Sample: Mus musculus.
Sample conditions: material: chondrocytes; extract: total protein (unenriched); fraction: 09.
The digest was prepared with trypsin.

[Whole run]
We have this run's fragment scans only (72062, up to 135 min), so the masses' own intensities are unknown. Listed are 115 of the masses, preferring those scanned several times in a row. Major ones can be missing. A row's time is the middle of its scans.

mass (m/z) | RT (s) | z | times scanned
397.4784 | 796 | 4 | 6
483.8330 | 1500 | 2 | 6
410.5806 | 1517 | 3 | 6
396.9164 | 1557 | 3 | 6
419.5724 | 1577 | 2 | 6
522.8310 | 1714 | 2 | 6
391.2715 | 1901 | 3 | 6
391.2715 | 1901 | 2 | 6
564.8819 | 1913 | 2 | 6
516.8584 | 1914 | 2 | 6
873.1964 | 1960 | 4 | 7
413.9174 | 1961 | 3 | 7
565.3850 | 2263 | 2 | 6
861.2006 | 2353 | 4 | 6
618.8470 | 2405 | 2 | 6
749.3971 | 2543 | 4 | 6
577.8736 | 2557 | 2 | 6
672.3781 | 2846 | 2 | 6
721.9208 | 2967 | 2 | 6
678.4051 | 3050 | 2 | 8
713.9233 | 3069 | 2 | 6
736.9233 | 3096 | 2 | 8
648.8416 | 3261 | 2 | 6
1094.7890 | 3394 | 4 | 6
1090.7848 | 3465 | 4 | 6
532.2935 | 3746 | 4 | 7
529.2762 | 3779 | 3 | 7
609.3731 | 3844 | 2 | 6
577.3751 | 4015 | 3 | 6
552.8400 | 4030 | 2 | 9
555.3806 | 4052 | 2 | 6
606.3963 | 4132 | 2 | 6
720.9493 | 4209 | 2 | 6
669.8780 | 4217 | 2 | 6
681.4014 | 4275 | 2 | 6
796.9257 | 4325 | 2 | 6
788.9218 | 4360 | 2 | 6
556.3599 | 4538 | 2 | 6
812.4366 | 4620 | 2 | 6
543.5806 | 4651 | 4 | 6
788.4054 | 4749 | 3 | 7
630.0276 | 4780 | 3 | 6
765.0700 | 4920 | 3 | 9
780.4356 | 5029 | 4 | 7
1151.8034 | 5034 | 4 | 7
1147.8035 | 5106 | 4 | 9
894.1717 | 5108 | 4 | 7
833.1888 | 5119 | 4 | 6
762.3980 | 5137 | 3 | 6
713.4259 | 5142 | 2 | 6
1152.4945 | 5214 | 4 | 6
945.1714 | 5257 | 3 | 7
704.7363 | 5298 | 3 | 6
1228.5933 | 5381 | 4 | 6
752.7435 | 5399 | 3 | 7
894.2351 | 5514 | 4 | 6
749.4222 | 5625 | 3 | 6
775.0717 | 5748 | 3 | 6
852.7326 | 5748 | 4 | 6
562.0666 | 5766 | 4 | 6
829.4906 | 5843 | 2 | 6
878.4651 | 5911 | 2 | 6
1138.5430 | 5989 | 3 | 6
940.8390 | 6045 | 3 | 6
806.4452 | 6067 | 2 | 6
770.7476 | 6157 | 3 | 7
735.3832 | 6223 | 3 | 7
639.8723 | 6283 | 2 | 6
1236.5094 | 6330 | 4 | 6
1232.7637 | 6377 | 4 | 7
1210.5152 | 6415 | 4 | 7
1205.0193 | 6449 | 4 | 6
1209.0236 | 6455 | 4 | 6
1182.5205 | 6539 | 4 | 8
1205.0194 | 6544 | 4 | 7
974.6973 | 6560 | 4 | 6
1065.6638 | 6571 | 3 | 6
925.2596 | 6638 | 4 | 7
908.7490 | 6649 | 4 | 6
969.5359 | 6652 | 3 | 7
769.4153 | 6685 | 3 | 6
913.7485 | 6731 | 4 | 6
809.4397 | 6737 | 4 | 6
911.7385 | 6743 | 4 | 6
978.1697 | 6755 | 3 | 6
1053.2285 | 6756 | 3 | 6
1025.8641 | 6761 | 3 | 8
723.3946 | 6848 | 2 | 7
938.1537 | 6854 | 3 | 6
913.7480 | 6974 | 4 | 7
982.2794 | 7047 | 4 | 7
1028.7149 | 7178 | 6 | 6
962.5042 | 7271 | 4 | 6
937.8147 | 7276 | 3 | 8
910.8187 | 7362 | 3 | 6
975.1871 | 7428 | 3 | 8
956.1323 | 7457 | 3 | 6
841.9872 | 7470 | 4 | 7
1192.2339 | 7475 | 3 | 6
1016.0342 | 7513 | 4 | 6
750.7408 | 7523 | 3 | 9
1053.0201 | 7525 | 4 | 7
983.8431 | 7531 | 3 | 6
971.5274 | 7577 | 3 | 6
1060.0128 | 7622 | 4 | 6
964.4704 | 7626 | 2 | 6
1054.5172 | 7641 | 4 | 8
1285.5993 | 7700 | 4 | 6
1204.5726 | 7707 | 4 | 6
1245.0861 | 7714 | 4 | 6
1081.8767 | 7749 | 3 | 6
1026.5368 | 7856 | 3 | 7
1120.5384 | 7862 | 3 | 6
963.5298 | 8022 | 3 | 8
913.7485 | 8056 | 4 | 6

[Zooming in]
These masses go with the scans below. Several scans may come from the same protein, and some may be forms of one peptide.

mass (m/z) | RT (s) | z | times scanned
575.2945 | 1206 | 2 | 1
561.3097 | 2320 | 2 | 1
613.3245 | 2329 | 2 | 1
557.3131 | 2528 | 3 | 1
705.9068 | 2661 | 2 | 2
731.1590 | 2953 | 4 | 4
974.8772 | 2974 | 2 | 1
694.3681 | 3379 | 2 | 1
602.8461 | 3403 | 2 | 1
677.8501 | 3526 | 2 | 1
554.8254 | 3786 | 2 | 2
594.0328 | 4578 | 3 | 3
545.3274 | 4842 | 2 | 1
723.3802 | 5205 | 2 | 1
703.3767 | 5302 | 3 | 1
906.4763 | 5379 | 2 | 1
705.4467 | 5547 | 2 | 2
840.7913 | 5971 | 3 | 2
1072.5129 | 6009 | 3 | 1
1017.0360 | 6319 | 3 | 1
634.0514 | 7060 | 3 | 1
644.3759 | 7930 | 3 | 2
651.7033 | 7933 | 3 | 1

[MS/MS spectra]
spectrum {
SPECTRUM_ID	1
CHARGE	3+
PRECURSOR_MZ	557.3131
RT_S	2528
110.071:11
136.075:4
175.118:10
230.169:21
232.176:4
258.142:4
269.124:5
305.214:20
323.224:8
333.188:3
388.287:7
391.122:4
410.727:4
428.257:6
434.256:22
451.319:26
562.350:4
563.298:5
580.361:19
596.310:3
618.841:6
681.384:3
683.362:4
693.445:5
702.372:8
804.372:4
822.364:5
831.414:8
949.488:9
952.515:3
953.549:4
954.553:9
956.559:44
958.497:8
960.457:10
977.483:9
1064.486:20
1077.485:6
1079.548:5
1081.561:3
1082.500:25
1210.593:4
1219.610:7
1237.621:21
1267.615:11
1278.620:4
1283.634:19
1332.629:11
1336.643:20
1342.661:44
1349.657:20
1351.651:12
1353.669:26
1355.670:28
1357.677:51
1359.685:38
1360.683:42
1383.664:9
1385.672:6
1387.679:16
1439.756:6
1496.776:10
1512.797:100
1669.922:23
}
Peptide call: (+304.21)-EEREEIEK(+304.21)
Posterior probability: 0.90
Source protein: LIM domain only 7 (Lmo7, A0AAQ4VMW3)
Peaks accounted for: 305.214 intact tag | 434.256 b1 | 451.319 y1 | 562.350 y2-H2O | 563.298 b2 | 580.361 y2 | 618.841 y7^2+ | 693.445 y3 | 702.372 b3-NH3 | 831.414 b4-NH3 | 949.488 a5 | 960.457 b5-NH3 | 977.483 b5 | 1219.610 b7 | 1669.922 p

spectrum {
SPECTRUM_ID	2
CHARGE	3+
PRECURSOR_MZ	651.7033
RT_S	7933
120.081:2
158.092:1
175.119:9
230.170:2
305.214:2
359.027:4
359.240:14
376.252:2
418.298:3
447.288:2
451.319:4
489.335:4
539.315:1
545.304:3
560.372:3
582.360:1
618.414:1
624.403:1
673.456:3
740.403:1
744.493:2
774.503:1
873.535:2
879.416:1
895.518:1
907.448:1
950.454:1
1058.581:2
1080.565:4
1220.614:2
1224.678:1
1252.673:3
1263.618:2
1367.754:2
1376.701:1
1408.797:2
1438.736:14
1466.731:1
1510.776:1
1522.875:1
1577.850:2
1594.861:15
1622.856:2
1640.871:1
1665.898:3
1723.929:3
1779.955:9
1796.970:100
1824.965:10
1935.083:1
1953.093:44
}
Peptide call: (+304.21)-AALLAELASLEADALR with a sodium ion in place of a proton (+21.982 Da); the site is not settled
Posterior probability: 0.90
Source protein: UDP-N-acetylhexosamine pyrophosphorylase-like protein 1 (Uap1l1, Q3TW96)
Peaks accounted for: 158.092 y1-NH3 | 175.119 y1 | 305.214 intact tag | 359.240 y3 | 376.252 b1 | 447.288 b2 | 545.304 y5 | 560.372 b3 | 673.456 b4 | 744.493 b5 | 895.518 b6 | 1058.581 y10 | 1263.618 y12-NH3 | 1376.701 y13-NH3 | 1408.797 b11 | 1577.850 y15 | 1594.861 b13 | 1665.898 b14 | 1953.093 p

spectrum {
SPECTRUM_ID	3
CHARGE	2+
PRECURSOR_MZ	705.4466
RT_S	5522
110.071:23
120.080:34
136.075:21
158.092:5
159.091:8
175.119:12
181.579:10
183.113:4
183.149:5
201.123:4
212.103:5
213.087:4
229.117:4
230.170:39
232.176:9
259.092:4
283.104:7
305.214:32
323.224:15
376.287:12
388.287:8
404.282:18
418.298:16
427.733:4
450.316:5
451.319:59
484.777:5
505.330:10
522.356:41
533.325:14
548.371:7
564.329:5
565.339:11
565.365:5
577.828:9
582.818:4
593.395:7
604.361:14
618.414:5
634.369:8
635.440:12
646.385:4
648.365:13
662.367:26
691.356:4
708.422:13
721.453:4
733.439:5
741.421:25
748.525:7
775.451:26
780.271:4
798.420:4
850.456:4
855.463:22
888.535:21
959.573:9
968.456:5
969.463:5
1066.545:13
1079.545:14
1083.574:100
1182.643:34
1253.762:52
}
Peptide call: (+304.21)-VEEILAK(+304.21)
Posterior probability: 0.60
Close rivals: (+304.21)-VEELLAK(+304.21) - 0.35
Source protein: 182 kDa tankyrase-1-binding protein (Tnks1bp1, P58871) (or a close relative)
Peaks accounted for (top candidate): 305.214 intact tag | 376.287 a1 | 404.282 b1 | 451.319 y1 | 505.330 a2 | 522.356 y2 | 533.325 b2 | 618.414 y3-NH3 | 634.369 a3 | 635.440 y3 | 662.367 b3 | 748.525 y4 | 775.451 b4 | 888.535 b5 | 959.573 b6

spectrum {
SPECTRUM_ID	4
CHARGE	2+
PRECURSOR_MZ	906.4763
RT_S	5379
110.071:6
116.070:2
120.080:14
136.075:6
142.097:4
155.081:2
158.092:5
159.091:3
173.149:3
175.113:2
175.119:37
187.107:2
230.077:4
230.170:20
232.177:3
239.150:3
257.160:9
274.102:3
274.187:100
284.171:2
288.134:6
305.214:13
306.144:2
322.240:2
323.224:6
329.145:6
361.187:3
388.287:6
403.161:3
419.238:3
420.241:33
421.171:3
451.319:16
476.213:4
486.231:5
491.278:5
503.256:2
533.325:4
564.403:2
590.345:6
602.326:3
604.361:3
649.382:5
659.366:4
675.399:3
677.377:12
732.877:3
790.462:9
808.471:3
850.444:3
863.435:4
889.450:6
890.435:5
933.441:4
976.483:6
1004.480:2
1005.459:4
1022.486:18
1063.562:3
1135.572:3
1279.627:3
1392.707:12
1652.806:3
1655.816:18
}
Peptide call: (+304.21)-DLGSLN(+0.98)GTFVNDVR
Posterior probability: 0.98
Source protein: Centrosomal protein of 170 kDa (Cep170, Q6A065) (or a close relative)
Peaks accounted for: 120.080 imm. F | 158.092 y1-NH3 | 175.119 y1 | 230.077 internal ND | 257.160 y2-NH3 | 274.102 internal N(+0.98)GT | 274.187 y2 | 288.134 internal GTF-H2O | 305.214 intact tag | 306.144 internal GTF | 329.145 internal VND | 361.187 internal FVN | 420.241 b1 | 421.171 internal N(+0.98)GTF | 476.213 internal FVND | 486.231 y4-NH3 | 503.256 y4 | 533.325 b2 | 590.345 b3 | 602.326 y5 | 649.382 a4 | 659.366 b4-H2O | 677.377 b4 | 790.462 b5 | 850.444 y7 | 889.450 y8-H2O | 890.435 y8-NH3 | 1004.480 y9-H2O | 1005.459 y9-NH3 | 1022.486 y9 | 1063.562 b8 | 1135.572 y10 | 1279.627 y12 | 1392.707 y13

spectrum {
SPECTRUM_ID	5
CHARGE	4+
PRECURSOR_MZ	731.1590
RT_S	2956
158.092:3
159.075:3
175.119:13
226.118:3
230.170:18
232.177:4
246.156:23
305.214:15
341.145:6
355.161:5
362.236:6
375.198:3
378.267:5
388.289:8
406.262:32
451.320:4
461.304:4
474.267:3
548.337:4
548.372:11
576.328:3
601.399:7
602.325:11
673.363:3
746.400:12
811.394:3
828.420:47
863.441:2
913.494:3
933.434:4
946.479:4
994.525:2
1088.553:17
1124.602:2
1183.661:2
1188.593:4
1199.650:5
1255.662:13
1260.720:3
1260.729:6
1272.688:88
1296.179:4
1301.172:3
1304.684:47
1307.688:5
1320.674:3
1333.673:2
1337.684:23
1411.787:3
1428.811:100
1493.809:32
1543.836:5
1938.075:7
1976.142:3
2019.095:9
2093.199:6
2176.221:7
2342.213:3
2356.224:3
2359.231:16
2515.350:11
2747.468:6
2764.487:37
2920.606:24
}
Peptide call: (+304.21)-TPQDAEK(+304.21)DPAK(+304.21)PEQVEAR
Posterior probability: 0.99
Source protein: Perilipin-3 (Plin3, Q9DBG5)
Peaks accounted for: 158.092 y1-NH3 | 175.119 y1 | 226.118 internal PQ | 246.156 y2 | 305.214 intact tag | 341.145 internal PQD | 355.161 internal PEQ | 375.198 y3 | 378.267 a1 | 406.262 b1 | 474.267 y4 | 548.337 internal K(+304.21)D | 601.399 internal PAK(+304.21) | 602.325 y5 | 746.400 b4 | 811.394 y7-NH3 | 828.420 y7 | 946.479 b6 | 1260.720 y8 | 1411.787 y10-NH3 | 1428.811 y10 | 1493.809 b8 | 1543.836 y11 | 1976.142 y12 | 2176.221 y14

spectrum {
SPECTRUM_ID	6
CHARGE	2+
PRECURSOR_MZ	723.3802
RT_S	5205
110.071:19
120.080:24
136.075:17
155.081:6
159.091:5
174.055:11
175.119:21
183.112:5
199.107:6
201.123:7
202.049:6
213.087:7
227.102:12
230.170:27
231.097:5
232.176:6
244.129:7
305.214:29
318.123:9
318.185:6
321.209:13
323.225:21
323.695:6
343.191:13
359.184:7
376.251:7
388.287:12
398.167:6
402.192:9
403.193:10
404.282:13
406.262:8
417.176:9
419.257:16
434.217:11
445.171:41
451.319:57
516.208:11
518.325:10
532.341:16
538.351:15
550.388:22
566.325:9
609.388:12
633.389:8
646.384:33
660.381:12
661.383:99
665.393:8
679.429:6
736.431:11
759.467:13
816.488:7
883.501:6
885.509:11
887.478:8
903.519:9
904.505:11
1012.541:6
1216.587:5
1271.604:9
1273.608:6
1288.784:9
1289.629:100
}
Peptide call: (+304.21)-NFVAFEVC(+57.02)R
Posterior probability: 0.90
Source protein: UDP-N-acetylhexosamine pyrophosphorylase-like protein 1 (Uap1l1, Q3TW96)
Peaks accounted for: 120.080 imm. F | 175.119 y1 | 305.214 intact tag | 318.123 y2-NH3 | 419.257 b1 | 434.217 y3 | 566.325 b2 | 665.393 b3 | 736.431 b4 | 883.501 b5 | 1012.541 b6

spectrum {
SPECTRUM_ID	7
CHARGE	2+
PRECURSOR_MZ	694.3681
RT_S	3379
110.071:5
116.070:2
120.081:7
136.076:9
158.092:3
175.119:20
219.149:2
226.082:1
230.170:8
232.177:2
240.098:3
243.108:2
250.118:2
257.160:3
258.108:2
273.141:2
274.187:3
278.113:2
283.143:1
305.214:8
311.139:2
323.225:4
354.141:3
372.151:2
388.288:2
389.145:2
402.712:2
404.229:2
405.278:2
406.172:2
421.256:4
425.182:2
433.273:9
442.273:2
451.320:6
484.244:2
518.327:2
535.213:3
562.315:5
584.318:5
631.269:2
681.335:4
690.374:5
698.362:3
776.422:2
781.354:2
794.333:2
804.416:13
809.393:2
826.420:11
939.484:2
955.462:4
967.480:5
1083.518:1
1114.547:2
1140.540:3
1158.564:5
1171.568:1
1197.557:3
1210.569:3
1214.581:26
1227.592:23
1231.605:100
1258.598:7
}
Peptide call: (+304.21)-QEQNYFVR
Posterior probability: 0.99
Source protein: Perilipin-3 (Plin3, Q9DBG5)
Peaks accounted for: 120.081 imm. F | 136.076 imm. Y | 158.092 y1-NH3 | 175.119 y1 | 257.160 y2-NH3 | 274.187 y2 | 305.214 intact tag | 354.141 internal EQN-H2O | 372.151 internal EQN | 404.229 y3-NH3 | 405.278 a1 | 406.172 internal QNY | 421.256 y3 | 425.182 internal NYF | 433.273 b1 | 535.213 internal EQNY | 562.315 b2 | 584.318 y4 | 681.335 y5-NH3 | 690.374 b3 | 698.362 y5 | 776.422 a4 | 804.416 b4 | 809.393 y6-NH3 | 826.420 y6 | 939.484 a5 | 955.462 y7 | 967.480 b5 | 1114.547 b6

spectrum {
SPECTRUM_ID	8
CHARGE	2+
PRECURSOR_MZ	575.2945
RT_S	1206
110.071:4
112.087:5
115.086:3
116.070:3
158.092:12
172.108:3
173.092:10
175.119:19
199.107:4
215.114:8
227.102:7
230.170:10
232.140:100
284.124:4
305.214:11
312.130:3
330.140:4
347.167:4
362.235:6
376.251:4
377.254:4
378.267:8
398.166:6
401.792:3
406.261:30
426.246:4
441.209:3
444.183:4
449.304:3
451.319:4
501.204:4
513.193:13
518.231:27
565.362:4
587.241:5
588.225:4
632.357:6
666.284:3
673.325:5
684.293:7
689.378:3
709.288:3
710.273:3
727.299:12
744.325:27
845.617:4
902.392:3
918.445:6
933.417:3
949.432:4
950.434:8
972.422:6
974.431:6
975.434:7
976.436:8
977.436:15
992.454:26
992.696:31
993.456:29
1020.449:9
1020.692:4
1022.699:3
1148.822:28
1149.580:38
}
Peptide call: (+304.21)-TPEGNN(+0.98)GR
Posterior probability: 0.99
Source protein: Centrosomal protein of 170 kDa (Cep170, Q6A065)
Peaks accounted for: 112.087 imm. R-NH3 | 158.092 y1-NH3 | 175.119 y1 | 199.107 internal PE-CO | 215.114 y2-NH3 | 227.102 internal PE | 232.140 y2 | 284.124 internal PEG | 305.214 intact tag | 330.140 y3-NH3 | 347.167 y3 | 378.267 a1 | 398.166 internal PEGN | 406.261 b1 | 444.183 y4-NH3 | 501.204 y5-NH3 | 513.193 internal PEGNN(+0.98) | 518.231 y5 | 632.357 b3 | 689.378 b4 | 727.299 y7-NH3 | 744.325 y7 | 918.445 b6 | 1149.580 p

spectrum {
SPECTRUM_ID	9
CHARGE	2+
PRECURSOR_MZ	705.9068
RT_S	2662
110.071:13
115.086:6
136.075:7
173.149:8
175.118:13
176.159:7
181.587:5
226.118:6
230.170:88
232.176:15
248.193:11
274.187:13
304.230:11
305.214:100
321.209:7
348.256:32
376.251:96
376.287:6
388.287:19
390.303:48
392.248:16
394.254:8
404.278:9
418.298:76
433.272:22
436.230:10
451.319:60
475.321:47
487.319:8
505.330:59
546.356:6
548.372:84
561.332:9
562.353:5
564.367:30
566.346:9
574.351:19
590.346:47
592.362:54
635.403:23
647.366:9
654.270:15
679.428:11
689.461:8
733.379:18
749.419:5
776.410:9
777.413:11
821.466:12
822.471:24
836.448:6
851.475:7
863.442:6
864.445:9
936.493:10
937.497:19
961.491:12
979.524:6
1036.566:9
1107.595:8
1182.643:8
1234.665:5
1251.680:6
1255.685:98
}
Peptide call: (+304.21)-AVN(+0.98)GESPK(+304.21)
Posterior probability: 0.99
Source protein: Centrosomal protein of 170 kDa (Cep170, Q6A065)
Peaks accounted for: 305.214 intact tag | 348.256 a1 | 376.251 b1 | 451.319 y1 | 475.321 b2 | 548.372 y2 | 562.353 a3 | 590.346 b3 | 635.403 y3 | 647.366 b4 | 776.410 b5 | 821.466 y5 | 863.442 b6 | 936.493 y6

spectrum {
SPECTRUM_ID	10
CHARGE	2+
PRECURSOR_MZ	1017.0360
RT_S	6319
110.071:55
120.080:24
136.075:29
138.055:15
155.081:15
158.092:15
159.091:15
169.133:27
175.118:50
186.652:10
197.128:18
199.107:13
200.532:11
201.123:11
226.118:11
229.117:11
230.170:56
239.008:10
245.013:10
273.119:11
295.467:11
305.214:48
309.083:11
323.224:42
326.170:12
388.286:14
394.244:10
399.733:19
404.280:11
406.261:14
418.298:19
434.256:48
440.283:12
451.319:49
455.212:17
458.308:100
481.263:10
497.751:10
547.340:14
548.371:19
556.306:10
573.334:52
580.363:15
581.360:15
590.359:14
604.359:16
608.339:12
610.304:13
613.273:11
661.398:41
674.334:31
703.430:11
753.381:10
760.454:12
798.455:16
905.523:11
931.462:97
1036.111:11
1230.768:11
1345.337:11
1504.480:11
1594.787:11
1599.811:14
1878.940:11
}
Peptide call: (+304.21)-ELGVGQVDWGDDLGLR
Posterior probability: 0.99
Source protein: 182 kDa tankyrase-1-binding protein (Tnks1bp1, P58871)
Peaks accounted for: 158.092 y1-NH3 | 159.091 imm. W | 175.118 y1 | 305.214 intact tag | 406.261 a1 | 434.256 b1 | 458.308 y4 | 547.340 b2 | 556.306 y5-NH3 | 573.334 y5 | 604.359 b3 | 703.430 b4 | 760.454 b5 | 931.462 y8 | 1599.811 y15

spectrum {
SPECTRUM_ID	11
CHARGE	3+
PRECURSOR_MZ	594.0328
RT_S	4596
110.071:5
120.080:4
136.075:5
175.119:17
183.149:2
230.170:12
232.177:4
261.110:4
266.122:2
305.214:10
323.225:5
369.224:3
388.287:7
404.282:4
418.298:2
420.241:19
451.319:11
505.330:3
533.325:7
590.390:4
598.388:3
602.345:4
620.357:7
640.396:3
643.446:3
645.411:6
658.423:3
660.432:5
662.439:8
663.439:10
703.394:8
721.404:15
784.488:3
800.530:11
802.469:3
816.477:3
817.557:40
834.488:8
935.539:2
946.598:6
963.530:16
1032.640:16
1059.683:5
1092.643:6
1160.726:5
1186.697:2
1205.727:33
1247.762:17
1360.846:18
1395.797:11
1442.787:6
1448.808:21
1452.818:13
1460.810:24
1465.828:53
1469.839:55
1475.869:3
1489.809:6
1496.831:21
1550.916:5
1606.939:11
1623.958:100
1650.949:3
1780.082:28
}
Peptide call: (+304.21)-DISTLEPLK(+304.21)R
Posterior probability: 0.99
Source protein: Acidic leucine-rich nuclear phosphoprotein 32 family member B (Anp32b, Q9EST5)
Peaks accounted for: 175.119 y1 | 305.214 intact tag | 420.241 b1 | 505.330 a2 | 533.325 b2 | 590.390 y2-NH3 | 602.345 b3-H2O | 620.357 b3 | 643.446 internal PLK(+304.21) | 703.394 b4-H2O | 721.404 b4 | 800.530 y4-NH3 | 816.477 b5-H2O | 817.557 y4 | 834.488 b5 | 935.539 a6 | 946.598 y5 | 963.530 b6 | 1059.683 y6 | 1160.726 y7 | 1247.762 y8 | 1360.846 y9 | 1780.082 p

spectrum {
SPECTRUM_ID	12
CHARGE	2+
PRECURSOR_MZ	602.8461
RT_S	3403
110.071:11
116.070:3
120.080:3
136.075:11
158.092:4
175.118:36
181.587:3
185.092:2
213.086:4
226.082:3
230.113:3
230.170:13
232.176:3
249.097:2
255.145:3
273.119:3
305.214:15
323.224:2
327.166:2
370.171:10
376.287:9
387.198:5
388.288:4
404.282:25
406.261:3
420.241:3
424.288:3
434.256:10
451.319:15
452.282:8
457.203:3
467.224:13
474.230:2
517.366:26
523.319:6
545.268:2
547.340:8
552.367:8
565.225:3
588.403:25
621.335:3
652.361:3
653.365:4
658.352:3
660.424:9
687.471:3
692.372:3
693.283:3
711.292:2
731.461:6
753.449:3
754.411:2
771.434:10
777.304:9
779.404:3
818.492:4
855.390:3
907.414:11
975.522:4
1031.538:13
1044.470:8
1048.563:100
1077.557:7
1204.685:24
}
Peptide call: (+304.21)-EILASPDR
Posterior probability: 0.99
Source protein: 182 kDa tankyrase-1-binding protein (Tnks1bp1, P58871)
Peaks accounted for: 158.092 y1-NH3 | 175.118 y1 | 273.119 y2-NH3 | 305.214 intact tag | 370.171 y3-NH3 | 387.198 y3 | 406.261 a1 | 434.256 b1 | 457.203 y4-NH3 | 474.230 y4 | 545.268 y5 | 547.340 b2 | 658.352 y6 | 660.424 b3 | 731.461 b4 | 754.411 y7-NH3 | 771.434 y7 | 818.492 b5 | 1204.685 p

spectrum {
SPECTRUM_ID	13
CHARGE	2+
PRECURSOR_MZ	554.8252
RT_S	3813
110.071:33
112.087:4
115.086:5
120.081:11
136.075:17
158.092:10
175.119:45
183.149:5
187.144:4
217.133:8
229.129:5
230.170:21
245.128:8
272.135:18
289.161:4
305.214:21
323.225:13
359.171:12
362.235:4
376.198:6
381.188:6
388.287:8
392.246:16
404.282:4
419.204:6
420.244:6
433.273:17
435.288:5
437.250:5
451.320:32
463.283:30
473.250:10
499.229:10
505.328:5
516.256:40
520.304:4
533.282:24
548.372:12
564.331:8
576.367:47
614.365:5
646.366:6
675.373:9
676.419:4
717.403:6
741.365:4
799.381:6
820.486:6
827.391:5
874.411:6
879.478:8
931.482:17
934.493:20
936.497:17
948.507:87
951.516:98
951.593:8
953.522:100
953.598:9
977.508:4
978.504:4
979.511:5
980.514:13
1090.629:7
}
Peptide call: (+304.21)-SALPFNR
Posterior probability: 0.99
Source protein: LIM domain only 7 (Lmo7, A0AAQ4VMW3)
Peaks accounted for: 112.087 imm. R-NH3 | 120.081 imm. F | 158.092 y1-NH3 | 175.119 y1 | 272.135 y2-NH3 | 289.161 y2 | 305.214 intact tag | 359.171 internal PFN | 392.246 b1 | 419.204 y3-NH3 | 435.288 a2 | 463.283 b2 | 516.256 y4-NH3 | 533.282 y4 | 548.372 a3 | 576.367 b3 | 646.366 y5 | 717.403 y6 | 820.486 b5

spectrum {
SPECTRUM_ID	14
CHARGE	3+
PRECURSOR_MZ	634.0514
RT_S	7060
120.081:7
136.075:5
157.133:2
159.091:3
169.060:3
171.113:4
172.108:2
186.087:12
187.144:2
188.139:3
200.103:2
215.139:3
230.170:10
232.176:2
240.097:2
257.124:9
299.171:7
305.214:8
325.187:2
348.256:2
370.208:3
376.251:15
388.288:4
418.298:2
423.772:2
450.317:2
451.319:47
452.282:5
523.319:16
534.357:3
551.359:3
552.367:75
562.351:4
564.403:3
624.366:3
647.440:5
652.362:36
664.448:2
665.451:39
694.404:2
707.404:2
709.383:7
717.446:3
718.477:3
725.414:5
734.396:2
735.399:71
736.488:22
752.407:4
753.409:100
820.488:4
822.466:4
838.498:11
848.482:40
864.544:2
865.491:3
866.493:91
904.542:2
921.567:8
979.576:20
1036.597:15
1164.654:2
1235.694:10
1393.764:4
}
Peptide call: (+304.21)-AFETLLGQALTK(+304.21)
Posterior probability: 0.99
Source protein: LIM domain only 7 (Lmo7, A0AAQ4VMW3)
Peaks accounted for: 120.081 imm. F | 171.113 internal LG | 172.108 internal QA-CO | 186.087 internal GQ | 187.144 internal TL-CO | 200.103 internal QA | 215.139 internal TL | 257.124 internal GQA | 299.171 internal LGQ | 305.214 intact tag | 348.256 a1 | 370.208 internal LGQA | 376.251 b1 | 423.772 y5-H2O^2+ | 451.319 y1 | 452.282 y6-H2O^2+ | 523.319 b2 | 534.357 y2-H2O | 552.367 y2 | 624.366 a3 | 647.440 y3-H2O | 652.362 b3 | 665.451 y3 | 718.477 y4-H2O | 725.414 a4 | 735.399 b4-H2O | 736.488 y4 | 753.409 b4 | 838.498 a5 | 848.482 b5-H2O | 864.544 y5 | 866.493 b5 | 904.542 y6-NH3 | 921.567 y6 | 979.576 b6 | 1036.597 b7 | 1164.654 b8 | 1235.694 b9

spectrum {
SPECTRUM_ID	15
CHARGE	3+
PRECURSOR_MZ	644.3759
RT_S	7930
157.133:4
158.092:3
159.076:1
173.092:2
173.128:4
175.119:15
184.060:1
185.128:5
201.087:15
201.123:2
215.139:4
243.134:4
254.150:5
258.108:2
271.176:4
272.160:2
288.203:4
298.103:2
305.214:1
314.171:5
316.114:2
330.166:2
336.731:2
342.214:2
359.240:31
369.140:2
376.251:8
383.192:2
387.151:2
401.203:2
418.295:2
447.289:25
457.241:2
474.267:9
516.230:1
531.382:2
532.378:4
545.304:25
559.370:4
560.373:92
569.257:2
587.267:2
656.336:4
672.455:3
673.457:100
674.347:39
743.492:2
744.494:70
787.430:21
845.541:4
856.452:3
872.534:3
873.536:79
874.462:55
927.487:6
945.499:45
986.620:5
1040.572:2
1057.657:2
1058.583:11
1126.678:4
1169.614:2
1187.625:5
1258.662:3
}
Against scan 2, the neutral mass is about 21.98 Da lighter. Shared peaks include that scan's b2, b3, b4, b5, y1, y3, y5 and y10. Shifted by that mass: that scan's b6 to 873.536.
Peptide call: (+304.21)-AALLAELASLEADALR
Posterior probability: 0.99
Source protein: UDP-N-acetylhexosamine pyrophosphorylase-like protein 1 (Uap1l1, Q3TW96)
Peaks accounted for: 157.133 internal AL-CO | 158.092 y1-NH3 | 159.076 internal AS | 173.092 internal AE-CO | 173.128 internal SL-CO | 175.119 y1 | 185.128 internal AL | 201.087 internal AE | 201.123 internal SL | 215.139 internal EL-CO | 243.134 internal EL | 254.150 internal LAS-H2O | 258.108 internal ADA | 271.176 y2-NH3 | 272.160 internal LAS | 288.203 y2 | 298.103 internal EAD-H2O | 305.214 intact tag | 314.171 internal LAE | 316.114 internal EAD | 330.166 internal SLE | 342.214 y3-NH3 | 359.240 y3 | 376.251 b1 | 387.151 internal EADA | 401.203 internal ELAS | 447.289 b2 | 457.241 y4-NH3 | 474.267 y4 | 532.378 a3 | 545.304 y5 | 560.373 b3 | 656.336 y6-H2O | 673.457 b4 | 674.347 y6 | 744.494 b5 | 787.430 y7 | 845.541 a6 | 856.452 y8-H2O | 873.536 b6 | 874.462 y8 | 927.487 y9-H2O | 945.499 y9 | 986.620 b7 | 1040.572 y10-H2O | 1057.657 b8 | 1058.583 y10 | 1126.678 b9-H2O | 1169.614 y11-H2O | 1187.625 y11 | 1258.662 y12

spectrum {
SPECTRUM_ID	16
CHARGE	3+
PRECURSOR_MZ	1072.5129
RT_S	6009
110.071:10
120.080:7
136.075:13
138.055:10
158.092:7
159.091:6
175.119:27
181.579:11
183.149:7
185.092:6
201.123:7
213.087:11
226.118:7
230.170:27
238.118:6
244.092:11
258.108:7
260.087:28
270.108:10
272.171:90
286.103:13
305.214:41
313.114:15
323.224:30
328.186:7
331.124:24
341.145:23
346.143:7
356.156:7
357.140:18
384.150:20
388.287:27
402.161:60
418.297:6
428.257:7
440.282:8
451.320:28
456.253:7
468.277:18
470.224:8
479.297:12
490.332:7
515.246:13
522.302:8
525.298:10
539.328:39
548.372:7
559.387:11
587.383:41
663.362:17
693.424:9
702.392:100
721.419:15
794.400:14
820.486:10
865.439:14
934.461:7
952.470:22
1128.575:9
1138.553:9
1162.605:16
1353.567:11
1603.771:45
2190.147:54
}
Peptide call: (+304.21)-EGTAMASPLPQDMEEELAPVGSEPGDPR picked at isotope +1
Posterior probability: 0.90
Source protein: 182 kDa tankyrase-1-binding protein (Tnks1bp1, P58871)
Peaks accounted for: 158.092 y1-NH3 | 175.119 y1 | 272.171 y2 | 305.214 intact tag | 663.362 b4 | 794.400 b5 | 865.439 b6 | 934.461 b7-H2O | 952.470 b7 | 1162.605 b9

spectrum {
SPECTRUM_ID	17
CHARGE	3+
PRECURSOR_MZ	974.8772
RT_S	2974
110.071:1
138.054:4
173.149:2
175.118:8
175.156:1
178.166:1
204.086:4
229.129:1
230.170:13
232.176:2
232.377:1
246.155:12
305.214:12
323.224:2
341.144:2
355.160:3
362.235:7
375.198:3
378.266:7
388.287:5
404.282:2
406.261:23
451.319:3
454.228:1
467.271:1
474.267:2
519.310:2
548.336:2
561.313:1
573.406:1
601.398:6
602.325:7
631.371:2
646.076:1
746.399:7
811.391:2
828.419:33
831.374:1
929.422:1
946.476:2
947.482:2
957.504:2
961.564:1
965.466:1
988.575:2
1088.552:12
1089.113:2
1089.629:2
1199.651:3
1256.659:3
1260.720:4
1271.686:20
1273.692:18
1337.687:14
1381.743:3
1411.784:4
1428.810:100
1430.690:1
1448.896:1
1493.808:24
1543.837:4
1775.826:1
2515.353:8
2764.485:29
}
Peptide call: (+304.21)-TPQDAEK(+304.21)DPAK(+304.21)PEQVEAR picked at isotope +1
Posterior probability: 0.99
Source protein: Perilipin-3 (Plin3, Q9DBG5)
Peaks accounted for: 175.118 y1 | 229.129 y2-NH3 | 246.155 y2 | 305.214 intact tag | 341.144 internal PQD | 355.160 internal PEQ | 375.198 y3 | 378.266 a1 | 406.261 b1 | 454.228 internal PEQV | 474.267 y4 | 548.336 internal K(+304.21)D | 601.398 internal PAK(+304.21) | 602.325 y5 | 631.371 b3 | 746.399 b4 | 811.391 y7-NH3 | 828.419 y7 | 946.476 b6 | 947.482 b6 isotope | 988.575 y12^2+ | 1260.720 y8 | 1411.784 y10-NH3 | 1428.810 y10 | 1493.808 b8 | 1543.837 y11

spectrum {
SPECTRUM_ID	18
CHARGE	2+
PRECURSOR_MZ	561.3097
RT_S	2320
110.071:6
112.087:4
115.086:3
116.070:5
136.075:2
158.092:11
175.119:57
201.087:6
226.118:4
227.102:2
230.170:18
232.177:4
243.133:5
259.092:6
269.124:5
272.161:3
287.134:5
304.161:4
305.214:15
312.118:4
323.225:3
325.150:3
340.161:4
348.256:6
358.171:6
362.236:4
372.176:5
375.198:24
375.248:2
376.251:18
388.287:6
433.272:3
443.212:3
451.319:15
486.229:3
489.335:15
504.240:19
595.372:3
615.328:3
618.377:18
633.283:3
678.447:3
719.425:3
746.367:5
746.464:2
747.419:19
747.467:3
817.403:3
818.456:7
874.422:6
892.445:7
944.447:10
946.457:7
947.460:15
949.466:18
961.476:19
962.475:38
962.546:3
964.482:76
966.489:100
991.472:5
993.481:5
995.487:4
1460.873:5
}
Peptide call: (+304.21)-AIEEAER
Posterior probability: 0.50
Close rivals: (+304.21)-ALEEAER - 0.50
Source protein: Coiled-coil domain-containing protein 7A (Ccdc7a, Q9D541) (or a close relative)
Peaks accounted for (top candidate): 112.087 imm. R-NH3 | 158.092 y1-NH3 | 175.119 y1 | 287.134 y2-NH3 | 304.161 y2 | 305.214 intact tag | 348.256 a1 | 358.171 y3-NH3 | 372.176 internal IEE | 375.198 y3 | 376.251 b1 | 443.212 internal IEEA | 486.229 y4-H2O | 489.335 b2 | 504.240 y4 | 618.377 b3 | 633.283 y5 | 719.425 a4 | 746.367 y6 | 747.419 b4 | 818.456 b5

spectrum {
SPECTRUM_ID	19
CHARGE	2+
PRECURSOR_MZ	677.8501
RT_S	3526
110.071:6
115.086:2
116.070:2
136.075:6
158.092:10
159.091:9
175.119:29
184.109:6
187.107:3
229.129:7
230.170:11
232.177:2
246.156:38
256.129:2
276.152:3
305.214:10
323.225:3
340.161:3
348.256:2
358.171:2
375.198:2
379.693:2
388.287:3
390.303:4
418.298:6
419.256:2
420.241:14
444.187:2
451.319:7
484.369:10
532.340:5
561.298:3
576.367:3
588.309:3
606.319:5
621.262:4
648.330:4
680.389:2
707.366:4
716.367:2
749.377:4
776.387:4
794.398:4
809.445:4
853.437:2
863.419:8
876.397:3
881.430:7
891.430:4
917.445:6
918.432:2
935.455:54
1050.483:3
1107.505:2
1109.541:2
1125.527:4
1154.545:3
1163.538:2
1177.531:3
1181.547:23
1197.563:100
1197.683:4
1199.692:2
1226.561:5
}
Peptide call: (+304.21)-DWTSSVEAR
Posterior probability: 0.99
Source protein: 182 kDa tankyrase-1-binding protein (Tnks1bp1, P58871)
Peaks accounted for: 158.092 y1-NH3 | 159.091 imm. W | 175.119 y1 | 187.107 internal SV | 229.129 y2-NH3 | 246.156 y2 | 305.214 intact tag | 358.171 y3-NH3 | 375.198 y3 | 420.241 b1 | 561.298 y5 | 588.309 b2-H2O | 606.319 b2 | 648.330 y6 | 707.366 b3 | 749.377 y7 | 776.387 b4-H2O | 794.398 b4 | 853.437 a5 | 863.419 b5-H2O | 881.430 b5 | 917.445 y8-H2O | 918.432 y8-NH3 | 935.455 y8 | 1109.541 b7

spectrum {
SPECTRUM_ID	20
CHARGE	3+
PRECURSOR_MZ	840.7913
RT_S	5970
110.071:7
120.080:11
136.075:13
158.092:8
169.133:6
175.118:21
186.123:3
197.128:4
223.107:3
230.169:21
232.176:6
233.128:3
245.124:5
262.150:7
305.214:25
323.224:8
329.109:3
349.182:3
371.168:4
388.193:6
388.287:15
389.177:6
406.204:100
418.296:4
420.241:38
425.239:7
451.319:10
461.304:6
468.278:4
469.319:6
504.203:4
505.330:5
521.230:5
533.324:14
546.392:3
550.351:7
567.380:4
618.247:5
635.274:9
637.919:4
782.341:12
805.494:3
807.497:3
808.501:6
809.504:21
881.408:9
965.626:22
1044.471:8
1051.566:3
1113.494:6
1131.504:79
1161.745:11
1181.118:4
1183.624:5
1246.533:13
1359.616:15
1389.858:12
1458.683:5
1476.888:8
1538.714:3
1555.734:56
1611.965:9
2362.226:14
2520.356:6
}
Peptide call: (+304.21)-DLK(+304.21)PVLDSYVFNDGSSR
Posterior probability: 0.99
Source protein: Tumor susceptibility gene 101 protein (Tsg101, Q61187)
Peaks accounted for: 120.080 imm. F | 136.075 imm. Y | 158.092 y1-NH3 | 169.133 internal PV-CO | 175.118 y1 | 197.128 internal PV | 245.124 y2-NH3 | 262.150 y2 | 305.214 intact tag | 349.182 y3 | 388.193 y4-H2O | 389.177 y4-NH3 | 406.204 y4 | 420.241 b1 | 425.239 internal PVLD | 504.203 y5-NH3 | 505.330 a2 | 521.230 y5 | 533.324 b2 | 546.392 internal LK(+304.21) | 618.247 y6-NH3 | 635.274 y6 | 637.919 b6^2+ | 782.341 y7 | 881.408 y8 | 965.626 b3 | 1044.471 y9 | 1113.494 y10-H2O | 1131.504 y10 | 1161.745 b5 | 1246.533 y11 | 1359.616 y12 | 1389.858 b7 | 1458.683 y13 | 1476.888 b8 | 1538.714 y14-NH3 | 1555.734 y14 | 2520.356 p

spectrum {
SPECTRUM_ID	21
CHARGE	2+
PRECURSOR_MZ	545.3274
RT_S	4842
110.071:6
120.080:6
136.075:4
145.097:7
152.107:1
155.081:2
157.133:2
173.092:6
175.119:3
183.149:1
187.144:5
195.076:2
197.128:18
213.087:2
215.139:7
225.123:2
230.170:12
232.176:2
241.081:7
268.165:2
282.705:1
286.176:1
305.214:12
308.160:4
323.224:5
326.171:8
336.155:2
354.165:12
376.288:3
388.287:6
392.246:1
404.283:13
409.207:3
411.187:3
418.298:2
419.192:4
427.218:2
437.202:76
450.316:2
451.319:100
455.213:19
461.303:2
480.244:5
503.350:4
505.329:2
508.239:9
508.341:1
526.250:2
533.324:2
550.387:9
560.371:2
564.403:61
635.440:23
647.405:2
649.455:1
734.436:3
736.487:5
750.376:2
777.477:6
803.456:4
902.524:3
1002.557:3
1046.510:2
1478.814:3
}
Peptide call: VPEEALK(+304.21)
Posterior probability: 0.90
Source protein: Centrosomal protein of 170 kDa (Cep170, Q6A065) (or a close relative)
Peaks accounted for: 197.128 b2 | 305.214 intact tag | 308.160 b3-H2O | 326.171 b3 | 427.218 a4 | 437.202 b4-H2O | 451.319 y1 | 455.213 b4 | 508.239 b5-H2O | 526.250 b5 | 564.403 y2 | 635.440 y3

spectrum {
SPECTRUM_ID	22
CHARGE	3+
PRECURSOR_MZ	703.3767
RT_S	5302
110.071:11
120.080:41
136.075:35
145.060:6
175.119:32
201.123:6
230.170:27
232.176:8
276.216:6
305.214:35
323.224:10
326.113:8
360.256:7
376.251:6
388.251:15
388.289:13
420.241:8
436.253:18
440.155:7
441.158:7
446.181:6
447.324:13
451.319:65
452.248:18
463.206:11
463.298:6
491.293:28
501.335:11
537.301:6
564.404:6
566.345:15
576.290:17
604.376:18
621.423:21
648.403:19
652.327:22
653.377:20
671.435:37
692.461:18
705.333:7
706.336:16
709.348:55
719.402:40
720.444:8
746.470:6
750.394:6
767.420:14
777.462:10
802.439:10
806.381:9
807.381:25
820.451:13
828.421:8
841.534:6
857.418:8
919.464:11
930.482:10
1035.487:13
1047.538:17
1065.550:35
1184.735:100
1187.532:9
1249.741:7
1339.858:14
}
Peptide call: (+304.21)-WIDTTSGIYNSDK(+304.21)
Posterior probability: 0.99
Source protein: LIM domain only 7 (Lmo7, A0AAQ4VMW3)
Peaks accounted for: 136.075 imm. Y | 305.214 intact tag | 451.319 y1 | 463.298 a1 | 491.293 b1 | 566.345 y2 | 604.376 b2 | 653.377 y3 | 719.402 b3 | 750.394 y4-NH3 | 767.420 y4 | 802.439 b4-H2O | 820.451 b4 | 930.482 y5 | 1047.538 b7-H2O | 1065.550 b7

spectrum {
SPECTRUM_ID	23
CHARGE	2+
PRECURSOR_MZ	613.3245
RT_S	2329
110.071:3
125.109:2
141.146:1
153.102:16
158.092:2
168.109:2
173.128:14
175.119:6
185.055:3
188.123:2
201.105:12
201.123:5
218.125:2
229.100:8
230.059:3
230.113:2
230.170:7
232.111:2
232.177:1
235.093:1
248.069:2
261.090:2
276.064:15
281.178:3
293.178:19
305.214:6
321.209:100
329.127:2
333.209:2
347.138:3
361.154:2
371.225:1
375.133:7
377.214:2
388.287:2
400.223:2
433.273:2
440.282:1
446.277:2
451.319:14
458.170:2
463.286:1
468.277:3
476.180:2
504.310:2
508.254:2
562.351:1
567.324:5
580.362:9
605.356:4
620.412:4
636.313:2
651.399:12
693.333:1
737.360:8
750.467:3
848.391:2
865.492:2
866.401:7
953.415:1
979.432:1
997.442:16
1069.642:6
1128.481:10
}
Peptide call: TVC(+57.02)DVAEK(+304.21)
Posterior probability: 0.99
Source protein: Perilipin-3 (Plin3, Q9DBG5)
Peaks accounted for: 173.128 a2 | 201.123 b2 | 305.214 intact tag | 361.154 b3 | 451.319 y1 | 458.170 b4-H2O | 476.180 b4 | 562.351 y2-H2O | 580.362 y2 | 651.399 y3 | 750.467 y4 | 865.492 y5

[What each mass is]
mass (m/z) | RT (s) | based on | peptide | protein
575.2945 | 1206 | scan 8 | (+304.21)-TPEGNN(+0.98)GR | Cep170
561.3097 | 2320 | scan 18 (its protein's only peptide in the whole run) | (+304.21)-AIEEAER (I or L uncertain) | Ccdc7a (or a close relative) (rests on one peptide)
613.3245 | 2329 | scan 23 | TVC(+57.02)DVAEK(+304.21) | Plin3
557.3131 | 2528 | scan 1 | (+304.21)-EEREEIEK(+304.21) | Lmo7
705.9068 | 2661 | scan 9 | (+304.21)-AVN(+0.98)GESPK(+304.21) | Cep170
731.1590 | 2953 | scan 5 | (+304.21)-TPQDAEK(+304.21)DPAK(+304.21)PEQVEAR | Plin3
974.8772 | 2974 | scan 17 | (+304.21)-TPQDAEK(+304.21)DPAK(+304.21)PEQVEAR picked at isotope +1 | Plin3
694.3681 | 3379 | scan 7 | (+304.21)-QEQNYFVR | Plin3
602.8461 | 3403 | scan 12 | (+304.21)-EILASPDR | Tnks1bp1
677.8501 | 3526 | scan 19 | (+304.21)-DWTSSVEAR | Tnks1bp1
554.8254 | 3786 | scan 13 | (+304.21)-SALPFNR | Lmo7
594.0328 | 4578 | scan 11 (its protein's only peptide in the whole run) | (+304.21)-DISTLEPLK(+304.21)R | Anp32b (rests on one peptide)
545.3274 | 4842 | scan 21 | VPEEALK(+304.21) | Cep170 (or a close relative)
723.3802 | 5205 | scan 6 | (+304.21)-NFVAFEVC(+57.02)R | Uap1l1
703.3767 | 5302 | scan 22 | (+304.21)-WIDTTSGIYNSDK(+304.21) | Lmo7
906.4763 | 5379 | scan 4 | (+304.21)-DLGSLN(+0.98)GTFVNDVR | Cep170 (or a close relative)
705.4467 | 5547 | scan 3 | (+304.21)-VEEILAK(+304.21) (I or L uncertain) | Tnks1bp1 (or a close relative)
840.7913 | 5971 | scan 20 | (+304.21)-DLK(+304.21)PVLDSYVFNDGSSR | Tsg101
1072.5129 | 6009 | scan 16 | (+304.21)-EGTAMASPLPQDMEEELAPVGSEPGDPR picked at isotope +1 | Tnks1bp1
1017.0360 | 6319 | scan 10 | (+304.21)-ELGVGQVDWGDDLGLR | Tnks1bp1
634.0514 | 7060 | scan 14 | (+304.21)-AFETLLGQALTK(+304.21) | Lmo7
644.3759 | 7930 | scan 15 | (+304.21)-AALLAELASLEADALR | Uap1l1
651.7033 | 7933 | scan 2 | (+304.21)-AALLAELASLEADALR with a sodium ion in place of a proton (+21.982 Da); the site is not settled | Uap1l1

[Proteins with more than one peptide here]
- Scans 1, 13, 14 and 22: 4 peptides of LIM domain only 7 (Lmo7, A0AAQ4VMW3). These scans cover residues 143-154, 254-260, 709-716 and 1128-1140 of its 1713 residues.
- Scans 2, 6 and 15: 2 peptides of UDP-N-acetylhexosamine pyrophosphorylase-like protein 1 (Uap1l1, Q3TW96). These scans cover residues 32-47 and 394-402 of its 507 residues.
- Scans 3, 10, 12, 16 and 19: 5 peptides of 182 kDa tankyrase-1-binding protein (Tnks1bp1, P58871). These scans cover residues 8-35, 161-167, 174-181, 1219-1227 and 1296-1311 of its 1720 residues. 1 of the peptides could also come from a close relative.
- Scans 4, 8, 9 and 21: 4 peptides of Centrosomal protein of 170 kDa (Cep170, Q6A065). These scans cover residues 59-72, 105-111, 697-704 and 1376-1383 of its 1588 residues. 2 of the peptides could also come from a close relative.
- Scans 5, 7, 17 and 23: 3 peptides of Perilipin-3 (Plin3, Q9DBG5). These scans cover residues 58-65, 235-242 and 312-329 of its 437 residues.